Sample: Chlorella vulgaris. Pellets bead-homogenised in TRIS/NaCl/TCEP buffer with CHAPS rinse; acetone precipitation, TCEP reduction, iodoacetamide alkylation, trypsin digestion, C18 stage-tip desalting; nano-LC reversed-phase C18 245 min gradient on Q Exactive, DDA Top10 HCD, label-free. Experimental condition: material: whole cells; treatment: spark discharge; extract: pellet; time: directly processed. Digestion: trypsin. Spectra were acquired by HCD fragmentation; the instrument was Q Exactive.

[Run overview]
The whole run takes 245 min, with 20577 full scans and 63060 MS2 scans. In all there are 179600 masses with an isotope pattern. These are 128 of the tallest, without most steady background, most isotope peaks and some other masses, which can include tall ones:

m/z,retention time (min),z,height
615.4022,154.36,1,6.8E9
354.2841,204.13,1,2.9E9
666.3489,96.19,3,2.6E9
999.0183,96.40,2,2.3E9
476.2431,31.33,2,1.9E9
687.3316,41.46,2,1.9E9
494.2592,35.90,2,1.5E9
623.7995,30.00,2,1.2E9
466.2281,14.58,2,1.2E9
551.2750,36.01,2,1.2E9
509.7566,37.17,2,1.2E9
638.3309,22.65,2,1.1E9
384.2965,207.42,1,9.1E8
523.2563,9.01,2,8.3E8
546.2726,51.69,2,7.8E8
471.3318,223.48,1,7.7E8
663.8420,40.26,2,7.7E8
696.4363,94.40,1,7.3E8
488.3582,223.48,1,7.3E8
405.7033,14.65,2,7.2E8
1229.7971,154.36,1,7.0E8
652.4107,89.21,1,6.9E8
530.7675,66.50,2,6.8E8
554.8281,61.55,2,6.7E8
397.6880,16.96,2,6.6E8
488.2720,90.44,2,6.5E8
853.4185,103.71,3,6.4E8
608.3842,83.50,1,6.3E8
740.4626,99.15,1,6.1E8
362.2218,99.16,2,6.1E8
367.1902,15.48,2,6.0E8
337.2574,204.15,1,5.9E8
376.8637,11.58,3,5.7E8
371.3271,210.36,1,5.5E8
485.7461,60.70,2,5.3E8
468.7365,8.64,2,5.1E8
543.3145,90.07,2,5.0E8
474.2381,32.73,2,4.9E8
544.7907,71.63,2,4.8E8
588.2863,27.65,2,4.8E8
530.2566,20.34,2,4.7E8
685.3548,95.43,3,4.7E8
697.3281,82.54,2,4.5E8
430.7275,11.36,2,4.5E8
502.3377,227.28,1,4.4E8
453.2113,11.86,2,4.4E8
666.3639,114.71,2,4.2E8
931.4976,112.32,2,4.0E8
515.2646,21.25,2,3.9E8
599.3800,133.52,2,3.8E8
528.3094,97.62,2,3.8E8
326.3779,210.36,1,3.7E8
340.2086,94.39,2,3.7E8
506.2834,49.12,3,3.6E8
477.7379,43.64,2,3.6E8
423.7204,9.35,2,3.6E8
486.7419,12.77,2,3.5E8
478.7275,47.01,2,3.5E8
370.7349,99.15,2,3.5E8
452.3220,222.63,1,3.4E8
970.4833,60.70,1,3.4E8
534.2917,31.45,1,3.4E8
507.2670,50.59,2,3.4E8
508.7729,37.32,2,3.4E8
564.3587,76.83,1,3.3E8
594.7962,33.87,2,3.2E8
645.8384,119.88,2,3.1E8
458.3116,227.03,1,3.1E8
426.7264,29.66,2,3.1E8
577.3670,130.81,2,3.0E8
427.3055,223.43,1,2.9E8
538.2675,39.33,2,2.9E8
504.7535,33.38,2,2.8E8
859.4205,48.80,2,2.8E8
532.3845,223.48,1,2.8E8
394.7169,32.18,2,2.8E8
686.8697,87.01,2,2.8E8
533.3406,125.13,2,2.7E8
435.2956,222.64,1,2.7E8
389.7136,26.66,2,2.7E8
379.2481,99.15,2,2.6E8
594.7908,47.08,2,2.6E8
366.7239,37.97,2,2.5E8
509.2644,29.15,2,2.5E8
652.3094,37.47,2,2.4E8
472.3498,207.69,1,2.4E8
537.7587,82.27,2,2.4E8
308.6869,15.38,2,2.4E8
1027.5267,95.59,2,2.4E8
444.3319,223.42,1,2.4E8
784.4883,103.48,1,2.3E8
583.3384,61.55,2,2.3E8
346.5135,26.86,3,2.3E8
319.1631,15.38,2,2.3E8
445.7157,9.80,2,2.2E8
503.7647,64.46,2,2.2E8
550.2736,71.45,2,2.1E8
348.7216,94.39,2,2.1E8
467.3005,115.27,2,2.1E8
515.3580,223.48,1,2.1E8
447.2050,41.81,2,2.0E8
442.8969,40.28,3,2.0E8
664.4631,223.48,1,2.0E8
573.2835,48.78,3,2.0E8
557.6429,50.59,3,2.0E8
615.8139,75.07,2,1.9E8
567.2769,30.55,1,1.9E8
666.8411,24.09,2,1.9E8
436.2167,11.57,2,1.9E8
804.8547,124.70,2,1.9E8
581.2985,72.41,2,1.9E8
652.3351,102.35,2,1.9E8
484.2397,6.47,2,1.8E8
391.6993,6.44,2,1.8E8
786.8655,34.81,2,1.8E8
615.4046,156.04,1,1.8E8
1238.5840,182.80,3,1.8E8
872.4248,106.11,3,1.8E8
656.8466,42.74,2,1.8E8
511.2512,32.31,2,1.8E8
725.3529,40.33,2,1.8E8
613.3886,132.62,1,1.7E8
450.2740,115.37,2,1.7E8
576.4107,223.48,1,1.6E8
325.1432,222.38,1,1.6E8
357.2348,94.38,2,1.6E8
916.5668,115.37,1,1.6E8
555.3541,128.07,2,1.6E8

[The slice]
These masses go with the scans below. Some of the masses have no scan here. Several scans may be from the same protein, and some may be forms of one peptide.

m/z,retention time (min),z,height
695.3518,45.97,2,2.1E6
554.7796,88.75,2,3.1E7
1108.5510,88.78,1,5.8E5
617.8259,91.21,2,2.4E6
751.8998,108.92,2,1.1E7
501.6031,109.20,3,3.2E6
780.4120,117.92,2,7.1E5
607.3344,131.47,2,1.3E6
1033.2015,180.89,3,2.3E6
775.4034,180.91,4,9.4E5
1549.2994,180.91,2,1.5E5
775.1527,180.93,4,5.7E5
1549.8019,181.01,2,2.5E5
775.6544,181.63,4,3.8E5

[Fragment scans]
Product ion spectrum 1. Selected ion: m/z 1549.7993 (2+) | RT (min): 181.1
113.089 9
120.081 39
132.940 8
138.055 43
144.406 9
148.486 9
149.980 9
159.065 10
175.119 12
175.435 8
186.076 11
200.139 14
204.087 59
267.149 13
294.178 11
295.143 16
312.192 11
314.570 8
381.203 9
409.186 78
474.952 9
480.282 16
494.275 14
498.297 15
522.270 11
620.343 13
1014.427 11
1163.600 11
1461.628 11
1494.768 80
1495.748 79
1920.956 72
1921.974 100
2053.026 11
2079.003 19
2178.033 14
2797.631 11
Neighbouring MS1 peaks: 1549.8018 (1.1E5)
Fragment matches: 1921.97 y17 iso1, 1494.77 y13, 409.19 b3, 1920.96 y17, 120.08 F immonium, 2079.00 y19, 295.14 b2, 494.28 a4, 267.15 a2, 175.12 y1, 522.27 b4, 294.18 internal-PLT-H2O, 312.19 internal-PLT, 1163.60 y10
Best hit: FFNIPLTSVSAPETVPYAFLENLGVTDR via the M+1 peak - 90%

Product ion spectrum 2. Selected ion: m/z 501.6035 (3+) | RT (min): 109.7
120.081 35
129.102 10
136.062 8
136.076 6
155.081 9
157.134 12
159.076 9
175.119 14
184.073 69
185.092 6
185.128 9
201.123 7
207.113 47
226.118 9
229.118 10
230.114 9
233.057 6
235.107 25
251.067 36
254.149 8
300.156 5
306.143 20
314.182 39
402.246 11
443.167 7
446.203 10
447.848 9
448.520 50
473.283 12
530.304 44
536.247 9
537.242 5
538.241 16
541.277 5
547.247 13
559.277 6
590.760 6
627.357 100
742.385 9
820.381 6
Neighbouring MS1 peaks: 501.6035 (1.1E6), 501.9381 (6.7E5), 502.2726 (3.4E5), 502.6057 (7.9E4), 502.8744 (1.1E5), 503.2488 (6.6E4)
Fragment matches: 627.36 y6, 207.11 a2, 530.30 y5, 314.18 y6 2+, 120.08 F immonium, 235.11 b2, 306.14 b3, 175.12 y1, 157.13 internal-AL-CO, 473.28 y4, 402.25 y3, 229.12 internal-LD, 155.08 internal-PG, 230.11 internal-SAA, 742.39 y7, 185.13 internal-AL, 159.08 internal-SA, 226.12 internal-PGA, 201.12 internal-LS, 300.16 internal-ALD
Best hit: SFALSAALDPGALNR - 99%

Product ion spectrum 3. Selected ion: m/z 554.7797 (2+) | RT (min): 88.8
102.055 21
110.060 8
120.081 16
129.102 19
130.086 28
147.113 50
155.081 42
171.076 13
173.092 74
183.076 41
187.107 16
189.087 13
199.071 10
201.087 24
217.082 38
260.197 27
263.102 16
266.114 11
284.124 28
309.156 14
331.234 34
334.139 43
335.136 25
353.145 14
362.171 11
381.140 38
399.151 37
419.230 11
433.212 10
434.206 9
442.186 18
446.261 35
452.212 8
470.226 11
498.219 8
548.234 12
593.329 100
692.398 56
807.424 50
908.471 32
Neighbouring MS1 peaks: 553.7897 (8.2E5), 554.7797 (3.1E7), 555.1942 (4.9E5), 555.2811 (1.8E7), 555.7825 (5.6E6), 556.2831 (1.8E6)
Fragment matches: 593.33 y5, 173.09 a2, 692.40 y6, 807.42 y7, 147.11 y1, 334.14 internal-FDA, 183.08 b2-H2O, 217.08 internal-TD, 399.15 b4-H2O, 446.26 y4, 331.23 y3, 908.47 y8, 284.12 b3-H2O, 130.09 y1-NH3, 260.20 y2, 201.09 b2, 102.06 a1, 129.10 y1-H2O, 120.08 F immonium, 263.10 internal-FD, 189.09 internal-TD-CO, 362.17 internal-DVF, 199.07 internal-TD-H2O, 498.22 b5-H2O
Best hit: EATDVFDAIK - 99%

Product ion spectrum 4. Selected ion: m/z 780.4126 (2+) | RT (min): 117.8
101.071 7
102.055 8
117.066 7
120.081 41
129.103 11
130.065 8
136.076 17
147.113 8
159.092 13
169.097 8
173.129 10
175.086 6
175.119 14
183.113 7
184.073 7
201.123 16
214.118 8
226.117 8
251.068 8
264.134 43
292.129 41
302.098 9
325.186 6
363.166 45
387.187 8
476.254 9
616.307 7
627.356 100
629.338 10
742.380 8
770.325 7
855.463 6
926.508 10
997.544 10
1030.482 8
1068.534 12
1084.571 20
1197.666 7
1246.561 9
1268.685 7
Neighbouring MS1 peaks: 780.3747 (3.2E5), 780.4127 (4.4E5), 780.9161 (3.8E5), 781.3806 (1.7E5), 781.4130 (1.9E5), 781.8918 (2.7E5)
Against scan 2, the neutral mass is about 57.02 Da heavier. Shared peaks include scan 2's y1, y6 and y7. Moved by the same mass: scan 2's b2 to 292.13, b3 to 363.17.
Fragment matches: 627.36 y6, 363.17 b3, 264.13 a2, 292.13 b2, 120.08 F immonium, 1084.57 y11, 201.12 internal-LS, 175.12 y1, 997.54 y10, 173.13 internal-LS-CO, 926.51 y9, 476.25 b4, 742.38 y7, 226.12 internal-PGA, 183.11 internal-LS-H2O, 1197.67 y12, 1268.69 y13, 117.07 a1, 616.31 b6-H2O, 855.46 y8
Best hit: [+57.0215]-SFALSAALDPGALNR - 65%

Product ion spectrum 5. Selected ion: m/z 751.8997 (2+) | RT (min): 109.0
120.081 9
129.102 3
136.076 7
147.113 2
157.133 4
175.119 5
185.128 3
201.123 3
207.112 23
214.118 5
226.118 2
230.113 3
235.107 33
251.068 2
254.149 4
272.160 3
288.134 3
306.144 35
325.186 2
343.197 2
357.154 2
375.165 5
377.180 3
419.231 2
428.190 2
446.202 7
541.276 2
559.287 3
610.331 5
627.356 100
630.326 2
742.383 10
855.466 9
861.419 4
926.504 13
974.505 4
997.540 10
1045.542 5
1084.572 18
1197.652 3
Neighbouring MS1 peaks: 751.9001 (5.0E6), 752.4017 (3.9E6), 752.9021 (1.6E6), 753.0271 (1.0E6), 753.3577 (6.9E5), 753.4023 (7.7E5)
The same neutral mass as scan 2, at another charge. Shared peaks include that scan's b2, b3, y1, y6 and y7.
Fragment matches: 627.36 y6, 306.14 b3, 235.11 b2, 207.11 a2, 1084.57 y11, 926.50 y9, 742.38 y7, 997.54 y10, 120.08 F immonium, 855.47 y8, 610.33 y6-NH3, 175.12 y1, 157.13 internal-AL-CO, 254.15 internal-ALS-H2O, 185.13 internal-AL, 272.16 internal-ALS, 559.29 b6-H2O, 1197.65 y12, 201.12 internal-LS, 288.13 b3-H2O, 230.11 internal-SAA, 226.12 internal-PGA, 419.23 b4, 343.20 internal-ALSA, 630.33 b7-H2O
Best hit: SFALSAALDPGALNR - 99%

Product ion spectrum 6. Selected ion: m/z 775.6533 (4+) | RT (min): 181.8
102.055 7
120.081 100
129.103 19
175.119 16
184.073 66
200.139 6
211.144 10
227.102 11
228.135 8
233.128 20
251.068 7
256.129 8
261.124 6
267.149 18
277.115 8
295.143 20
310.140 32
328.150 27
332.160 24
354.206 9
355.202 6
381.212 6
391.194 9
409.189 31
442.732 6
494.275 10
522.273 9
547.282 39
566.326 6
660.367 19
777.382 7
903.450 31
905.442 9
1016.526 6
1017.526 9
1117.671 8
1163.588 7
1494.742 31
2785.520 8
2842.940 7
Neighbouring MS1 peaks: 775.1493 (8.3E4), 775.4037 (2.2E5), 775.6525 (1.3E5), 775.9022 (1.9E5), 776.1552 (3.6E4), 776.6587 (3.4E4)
Fragment matches: 120.08 F immonium, 547.28 y5, 310.14 internal-PET-H2O, 1494.74 y13, 409.19 b3, 903.45 y8, 328.15 internal-PET, 332.16 internal-PYA, 233.13 internal-PY-CO, 295.14 b2, 660.37 y6, 267.15 a2, 175.12 y1, 227.10 internal-PE, 211.14 internal-IP, 494.28 a4, 1017.53 y9 iso1, 522.27 b4, 391.19 y3, 256.13 internal-SAP, 228.14 internal-NI, 102.06 E immonium, 1163.59 y10, 1016.53 y9, 200.14 internal-NI-CO, 261.12 internal-PY
Best hit: FFNIPLTSVSAPETVPYAFLENLGVTDR via the M+2 peak - 90%

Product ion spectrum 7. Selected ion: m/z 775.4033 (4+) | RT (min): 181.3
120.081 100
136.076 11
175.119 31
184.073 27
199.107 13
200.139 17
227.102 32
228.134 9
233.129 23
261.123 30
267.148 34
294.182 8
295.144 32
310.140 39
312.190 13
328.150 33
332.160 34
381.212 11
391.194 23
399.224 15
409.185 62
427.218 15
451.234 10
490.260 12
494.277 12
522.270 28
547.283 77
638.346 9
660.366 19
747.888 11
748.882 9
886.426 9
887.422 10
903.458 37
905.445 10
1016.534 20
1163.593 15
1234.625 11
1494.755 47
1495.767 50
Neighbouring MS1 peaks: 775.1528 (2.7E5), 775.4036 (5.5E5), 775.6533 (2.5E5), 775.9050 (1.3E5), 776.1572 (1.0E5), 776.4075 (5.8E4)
Fragment matches: 120.08 F immonium, 547.28 y5, 409.19 b3, 1495.77 y13 iso1, 1494.76 y13, 310.14 internal-PET-H2O, 903.46 y8, 332.16 internal-PYA, 267.15 a2, 328.15 internal-PET, 227.10 internal-PE, 295.14 b2, 175.12 y1, 261.12 internal-PY, 522.27 b4, 233.13 internal-PY-CO, 391.19 y3, 1016.53 y9, 660.37 y6, 200.14 internal-NI-CO, 399.22 internal-PLTS, 1163.59 y10, 427.22 internal-PETV, 312.19 internal-PLT, 199.11 internal-PE-CO, 494.28 a4, 490.26 y4, 747.89 y13 2+, 136.08 Y immonium, 887.42 y8-NH3 iso1, 886.43 y8-NH3, 228.13 internal-NI, 294.18 internal-PLT-H2O
Best hit: FFNIPLTSVSAPETVPYAFLENLGVTDR via the M+1 peak - 90%

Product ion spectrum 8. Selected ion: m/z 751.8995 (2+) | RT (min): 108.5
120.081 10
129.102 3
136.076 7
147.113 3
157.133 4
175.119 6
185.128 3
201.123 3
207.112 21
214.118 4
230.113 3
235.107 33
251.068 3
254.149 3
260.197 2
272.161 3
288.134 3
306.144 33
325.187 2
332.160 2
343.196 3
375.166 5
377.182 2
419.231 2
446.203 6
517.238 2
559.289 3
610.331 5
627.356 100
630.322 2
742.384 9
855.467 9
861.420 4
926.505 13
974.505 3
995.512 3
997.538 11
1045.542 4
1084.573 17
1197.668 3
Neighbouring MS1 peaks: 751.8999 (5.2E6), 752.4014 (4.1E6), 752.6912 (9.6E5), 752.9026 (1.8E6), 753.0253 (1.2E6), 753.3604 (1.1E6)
Same precursor as scan 5. The peaks in common include that scan's y1, y6, y7, y8, y9, y10, y11 and y12.
Fragment matches: 627.36 y6, 306.14 b3, 235.11 b2, 207.11 a2, 1084.57 y11, 926.51 y9, 997.54 y10, 120.08 F immonium, 855.47 y8, 742.38 y7, 175.12 y1, 610.33 y6-NH3, 157.13 internal-AL-CO, 254.15 internal-ALS-H2O, 272.16 internal-ALS, 185.13 internal-AL, 1197.67 y12, 201.12 internal-LS, 230.11 internal-SAA, 559.29 b6-H2O, 343.20 internal-ALSA, 288.13 b3-H2O, 630.32 b7-H2O, 419.23 b4
Best hit: SFALSAALDPGALNR - 99%

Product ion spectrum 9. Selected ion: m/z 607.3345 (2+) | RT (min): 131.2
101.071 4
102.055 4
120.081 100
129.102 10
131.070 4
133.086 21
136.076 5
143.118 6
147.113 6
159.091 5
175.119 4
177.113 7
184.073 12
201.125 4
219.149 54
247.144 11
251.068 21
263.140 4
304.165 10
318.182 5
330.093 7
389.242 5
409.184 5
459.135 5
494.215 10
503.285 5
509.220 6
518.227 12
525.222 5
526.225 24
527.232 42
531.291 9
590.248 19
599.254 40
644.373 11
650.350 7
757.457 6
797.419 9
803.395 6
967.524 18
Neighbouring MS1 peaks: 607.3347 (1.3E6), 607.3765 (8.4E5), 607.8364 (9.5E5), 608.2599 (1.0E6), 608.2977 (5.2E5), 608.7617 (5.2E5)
Fragment matches: 120.08 F immonium, 219.15 a2, 967.52 y8, 247.14 b2, 304.17 b3, 129.10 y1-H2O, 797.42 y6, 650.35 y5, 147.11 y1, 389.24 y3, 503.29 y4, 318.18 internal-GLF, 409.18 internal-FFN, 102.06 E immonium
Best hit: FVGLFFNLEK - 99%

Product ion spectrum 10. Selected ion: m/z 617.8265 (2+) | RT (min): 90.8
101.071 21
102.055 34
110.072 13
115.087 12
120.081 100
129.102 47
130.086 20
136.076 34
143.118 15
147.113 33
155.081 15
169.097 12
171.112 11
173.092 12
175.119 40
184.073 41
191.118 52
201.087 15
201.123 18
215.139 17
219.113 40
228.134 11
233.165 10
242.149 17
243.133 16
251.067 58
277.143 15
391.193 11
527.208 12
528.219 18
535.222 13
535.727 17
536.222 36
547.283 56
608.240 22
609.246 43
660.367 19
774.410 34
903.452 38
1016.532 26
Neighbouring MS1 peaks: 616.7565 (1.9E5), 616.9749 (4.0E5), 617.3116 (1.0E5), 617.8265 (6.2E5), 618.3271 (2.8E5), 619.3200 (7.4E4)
Fragment matches: 120.08 F immonium, 547.28 y5, 191.12 a2, 175.12 y1, 219.11 b2, 903.45 y8, 102.06 E immonium, 774.41 y7, 1016.53 y9, 660.37 y6, 391.19 y3
Best hit: AFLENLGVTDR - 99%

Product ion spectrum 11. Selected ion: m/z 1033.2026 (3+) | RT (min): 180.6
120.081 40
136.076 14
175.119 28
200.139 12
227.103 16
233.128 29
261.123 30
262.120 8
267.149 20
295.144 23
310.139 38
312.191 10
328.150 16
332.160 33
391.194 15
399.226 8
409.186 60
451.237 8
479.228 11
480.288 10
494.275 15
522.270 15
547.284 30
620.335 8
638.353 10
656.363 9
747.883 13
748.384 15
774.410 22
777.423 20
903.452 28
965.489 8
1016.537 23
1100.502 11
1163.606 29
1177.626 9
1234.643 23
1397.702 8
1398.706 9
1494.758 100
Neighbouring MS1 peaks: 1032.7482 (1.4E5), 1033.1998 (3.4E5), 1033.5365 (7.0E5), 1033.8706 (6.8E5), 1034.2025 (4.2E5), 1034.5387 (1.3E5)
Against scan 10, this peptide measures about 1862.95 Da heavier. The peaks in common include that scan's y1, y3, y5, y7, y8 and y9.
Fragment matches: 1494.76 y13, 409.19 b3, 120.08 F immonium, 310.14 internal-PET-H2O, 332.16 internal-PYA, 547.28 y5, 261.12 internal-PY, 233.13 internal-PY-CO, 1163.61 y10, 903.45 y8, 175.12 y1, 1234.64 y11, 295.14 b2, 1016.54 y9, 774.41 y7, 267.15 a2, 328.15 internal-PET, 227.10 internal-PE, 494.28 a4, 391.19 y3, 748.38 y13 2+ iso1, 522.27 b4, 136.08 Y immonium, 747.88 y13 2+, 479.23 internal-PYAF, 312.19 internal-PLT, 1398.71 y12 iso1, 1177.63 b11, 1397.70 y12, 262.12 internal-FN, 399.23 internal-PLTS
Best hit: FFNIPLTSVSAPETVPYAFLENLGVTDR - 99%

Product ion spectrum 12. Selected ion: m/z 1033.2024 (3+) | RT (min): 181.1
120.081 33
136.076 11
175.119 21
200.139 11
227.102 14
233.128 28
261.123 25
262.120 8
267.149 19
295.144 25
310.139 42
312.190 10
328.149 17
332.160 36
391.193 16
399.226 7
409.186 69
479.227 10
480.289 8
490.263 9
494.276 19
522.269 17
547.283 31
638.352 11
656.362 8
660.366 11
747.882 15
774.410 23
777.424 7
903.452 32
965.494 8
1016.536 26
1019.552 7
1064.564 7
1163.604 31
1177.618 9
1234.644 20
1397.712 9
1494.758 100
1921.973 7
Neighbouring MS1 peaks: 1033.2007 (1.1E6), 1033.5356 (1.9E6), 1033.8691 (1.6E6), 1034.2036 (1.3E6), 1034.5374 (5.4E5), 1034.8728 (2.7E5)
Same precursor as scan 11. The peaks in common include scan 11's y7, y8, y9, y10, y11, y12, y13 and y13 2+.
Fragment matches: 1494.76 y13, 409.19 b3, 310.14 internal-PET-H2O, 332.16 internal-PYA, 120.08 F immonium, 903.45 y8, 1163.60 y10, 547.28 y5, 233.13 internal-PY-CO, 1016.54 y9, 261.12 internal-PY, 295.14 b2, 774.41 y7, 175.12 y1, 1234.64 y11, 494.28 a4, 267.15 a2, 522.27 b4, 328.15 internal-PET, 391.19 y3, 747.88 y13 2+, 227.10 internal-PE, 660.37 y6, 136.08 Y immonium, 479.23 internal-PYAF, 312.19 internal-PLT, 1397.71 y12, 1177.62 b11, 490.26 y4, 262.12 internal-FN, 399.23 internal-PLTS, 1019.55 b9
Best hit: FFNIPLTSVSAPETVPYAFLENLGVTDR - 99%

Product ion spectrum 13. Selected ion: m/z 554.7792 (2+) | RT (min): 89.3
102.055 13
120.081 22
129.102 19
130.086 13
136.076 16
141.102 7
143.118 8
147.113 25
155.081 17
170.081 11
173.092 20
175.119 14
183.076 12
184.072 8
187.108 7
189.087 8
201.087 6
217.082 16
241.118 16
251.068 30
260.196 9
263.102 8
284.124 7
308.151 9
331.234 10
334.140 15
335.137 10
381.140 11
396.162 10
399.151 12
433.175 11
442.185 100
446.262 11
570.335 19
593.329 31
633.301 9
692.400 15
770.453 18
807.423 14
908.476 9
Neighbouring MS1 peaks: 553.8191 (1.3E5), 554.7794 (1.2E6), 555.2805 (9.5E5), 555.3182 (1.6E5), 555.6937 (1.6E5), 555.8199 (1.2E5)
The same precursor as scan 3. Shared peaks include scan 3's y1, y2, y3, y4, y5, y6, y7 and y8.
Fragment matches: 593.33 y5, 147.11 y1, 120.08 F immonium, 173.09 a2, 129.10 y1-H2O, 334.14 internal-FDA, 692.40 y6, 807.42 y7, 130.09 y1-NH3, 102.06 a1, 399.15 b4-H2O, 183.08 b2-H2O, 446.26 y4, 331.23 y3, 908.48 y8, 260.20 y2, 284.12 b3-H2O, 201.09 b2
Best hit: EATDVFDAIK - 99%

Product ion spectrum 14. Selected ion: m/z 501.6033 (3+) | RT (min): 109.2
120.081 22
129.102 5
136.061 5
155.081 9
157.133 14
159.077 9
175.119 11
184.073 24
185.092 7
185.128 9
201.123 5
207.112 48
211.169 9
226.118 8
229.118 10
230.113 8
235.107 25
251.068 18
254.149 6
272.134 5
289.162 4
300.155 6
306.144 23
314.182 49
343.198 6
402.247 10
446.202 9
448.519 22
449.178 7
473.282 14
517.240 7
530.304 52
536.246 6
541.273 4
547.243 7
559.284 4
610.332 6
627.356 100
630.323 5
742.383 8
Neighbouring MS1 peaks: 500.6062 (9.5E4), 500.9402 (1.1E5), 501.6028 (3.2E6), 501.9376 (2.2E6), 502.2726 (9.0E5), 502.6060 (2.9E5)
Same precursor as scan 2. Recurring here: scan 2's b3, y1, y3, y4, y5, y6, y6 2+ and y7.
Fragment matches: 627.36 y6, 530.30 y5, 314.18 y6 2+, 207.11 a2, 235.11 b2, 306.14 b3, 120.08 F immonium, 473.28 y4, 157.13 internal-AL-CO, 175.12 y1, 402.25 y3, 229.12 internal-LD, 185.13 internal-AL, 155.08 internal-PG, 159.08 internal-SA, 230.11 internal-SAA, 226.12 internal-PGA, 742.38 y7, 300.16 internal-ALD, 610.33 y6-NH3, 343.20 internal-ALSA, 272.13 y2-NH3, 630.32 b7-H2O, 201.12 internal-LS, 289.16 y2, 559.28 b6-H2O
Best hit: SFALSAALDPGALNR - 99%

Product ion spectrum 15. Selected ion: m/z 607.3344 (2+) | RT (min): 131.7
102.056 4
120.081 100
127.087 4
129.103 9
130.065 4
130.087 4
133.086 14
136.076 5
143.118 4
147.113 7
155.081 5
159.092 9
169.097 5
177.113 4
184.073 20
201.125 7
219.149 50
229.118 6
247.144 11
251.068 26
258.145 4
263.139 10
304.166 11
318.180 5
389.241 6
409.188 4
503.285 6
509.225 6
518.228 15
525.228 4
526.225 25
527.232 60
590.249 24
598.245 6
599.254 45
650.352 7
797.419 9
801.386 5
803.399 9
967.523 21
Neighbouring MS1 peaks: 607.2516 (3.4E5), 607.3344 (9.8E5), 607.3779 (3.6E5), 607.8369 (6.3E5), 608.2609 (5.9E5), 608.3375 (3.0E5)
The same precursor as scan 9. The peaks in common include that scan's b2, b3, y1, y3, y4, y5, y6 and y8.
Fragment matches: 120.08 F immonium, 219.15 a2, 967.52 y8, 304.17 b3, 247.14 b2, 797.42 y6, 129.10 y1-H2O, 650.35 y5, 147.11 y1, 503.29 y4, 389.24 y3, 318.18 internal-GLF, 409.19 internal-FFN, 130.09 y1-NH3, 102.06 E immonium, 258.15 y2-H2O
Best hit: FVGLFFNLEK - 99%

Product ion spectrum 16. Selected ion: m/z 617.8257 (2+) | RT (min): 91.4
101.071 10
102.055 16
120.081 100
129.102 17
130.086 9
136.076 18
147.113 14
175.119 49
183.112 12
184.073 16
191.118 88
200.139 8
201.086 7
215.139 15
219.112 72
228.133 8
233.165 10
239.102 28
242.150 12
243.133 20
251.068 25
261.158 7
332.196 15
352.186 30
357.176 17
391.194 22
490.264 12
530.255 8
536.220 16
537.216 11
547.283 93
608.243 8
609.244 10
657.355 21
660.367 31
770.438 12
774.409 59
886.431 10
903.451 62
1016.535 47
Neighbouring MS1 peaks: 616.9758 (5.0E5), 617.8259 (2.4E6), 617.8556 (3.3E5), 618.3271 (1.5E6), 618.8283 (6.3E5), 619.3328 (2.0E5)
The same precursor as scan 10. The peaks in common include that scan's b2, y1, y3, y5, y6, y7, y8 and y9.
Fragment matches: 120.08 F immonium, 547.28 y5, 191.12 a2, 219.11 b2, 903.45 y8, 774.41 y7, 175.12 y1, 1016.54 y9, 660.37 y6, 391.19 y3, 243.13 internal-LE, 357.18 internal-LEN, 102.06 E immonium, 332.20 b3, 215.14 internal-LE-CO, 490.26 y4, 233.17 internal-FL-CO, 886.43 y8-NH3, 530.26 y5-NH3, 228.13 internal-NL, 200.14 internal-NL-CO, 261.16 internal-FL
Best hit: AFLENLGVTDR - 99%

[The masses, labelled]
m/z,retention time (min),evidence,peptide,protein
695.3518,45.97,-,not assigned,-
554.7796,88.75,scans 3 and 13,EATDVFDAIK,Uncharacterized protein (A0A9D4TXW2)
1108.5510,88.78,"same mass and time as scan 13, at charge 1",EATDVFDAIK,Uncharacterized protein (A0A9D4TXW2)
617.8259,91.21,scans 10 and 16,AFLENLGVTDR,Uncharacterized protein (A0A9D4TXW2)
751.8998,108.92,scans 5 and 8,SFALSAALDPGALNR,Uncharacterized protein (A0A9D4TXW2)
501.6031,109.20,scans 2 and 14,SFALSAALDPGALNR,Uncharacterized protein (A0A9D4TXW2)
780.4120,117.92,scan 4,[+57.0215]-SFALSAALDPGALNR (uncertain),"Uncharacterized protein (A0A9D4TXW2), if the peptide is right"
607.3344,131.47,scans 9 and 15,FVGLFFNLEK,Uncharacterized protein (A0A9D4TXW2)
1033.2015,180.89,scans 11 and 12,FFNIPLTSVSAPETVPYAFLENLGVTDR,Uncharacterized protein (A0A9D4TXW2)
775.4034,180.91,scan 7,FFNIPLTSVSAPETVPYAFLENLGVTDR via the M+1 peak,Uncharacterized protein (A0A9D4TXW2)
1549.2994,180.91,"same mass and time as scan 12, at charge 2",FFNIPLTSVSAPETVPYAFLENLGVTDR,Uncharacterized protein (A0A9D4TXW2)
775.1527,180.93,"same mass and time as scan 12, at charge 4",FFNIPLTSVSAPETVPYAFLENLGVTDR,Uncharacterized protein (A0A9D4TXW2)
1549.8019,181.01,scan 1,FFNIPLTSVSAPETVPYAFLENLGVTDR via the M+1 peak,Uncharacterized protein (A0A9D4TXW2)
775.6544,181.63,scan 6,FFNIPLTSVSAPETVPYAFLENLGVTDR via the M+2 peak,Uncharacterized protein (A0A9D4TXW2)

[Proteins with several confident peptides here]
- Scans 1, 2, 3, 5, 6, 7, 8, 9, 10, 11, 12, 13, 14, 15 and 16: 5 peptides of Uncharacterized protein (D9Q98_000265, A0A9D4TXW2). These scans cover residues 114-141, 201-215 and 221-240 of its 541 residues. Scan 4 may belong here too.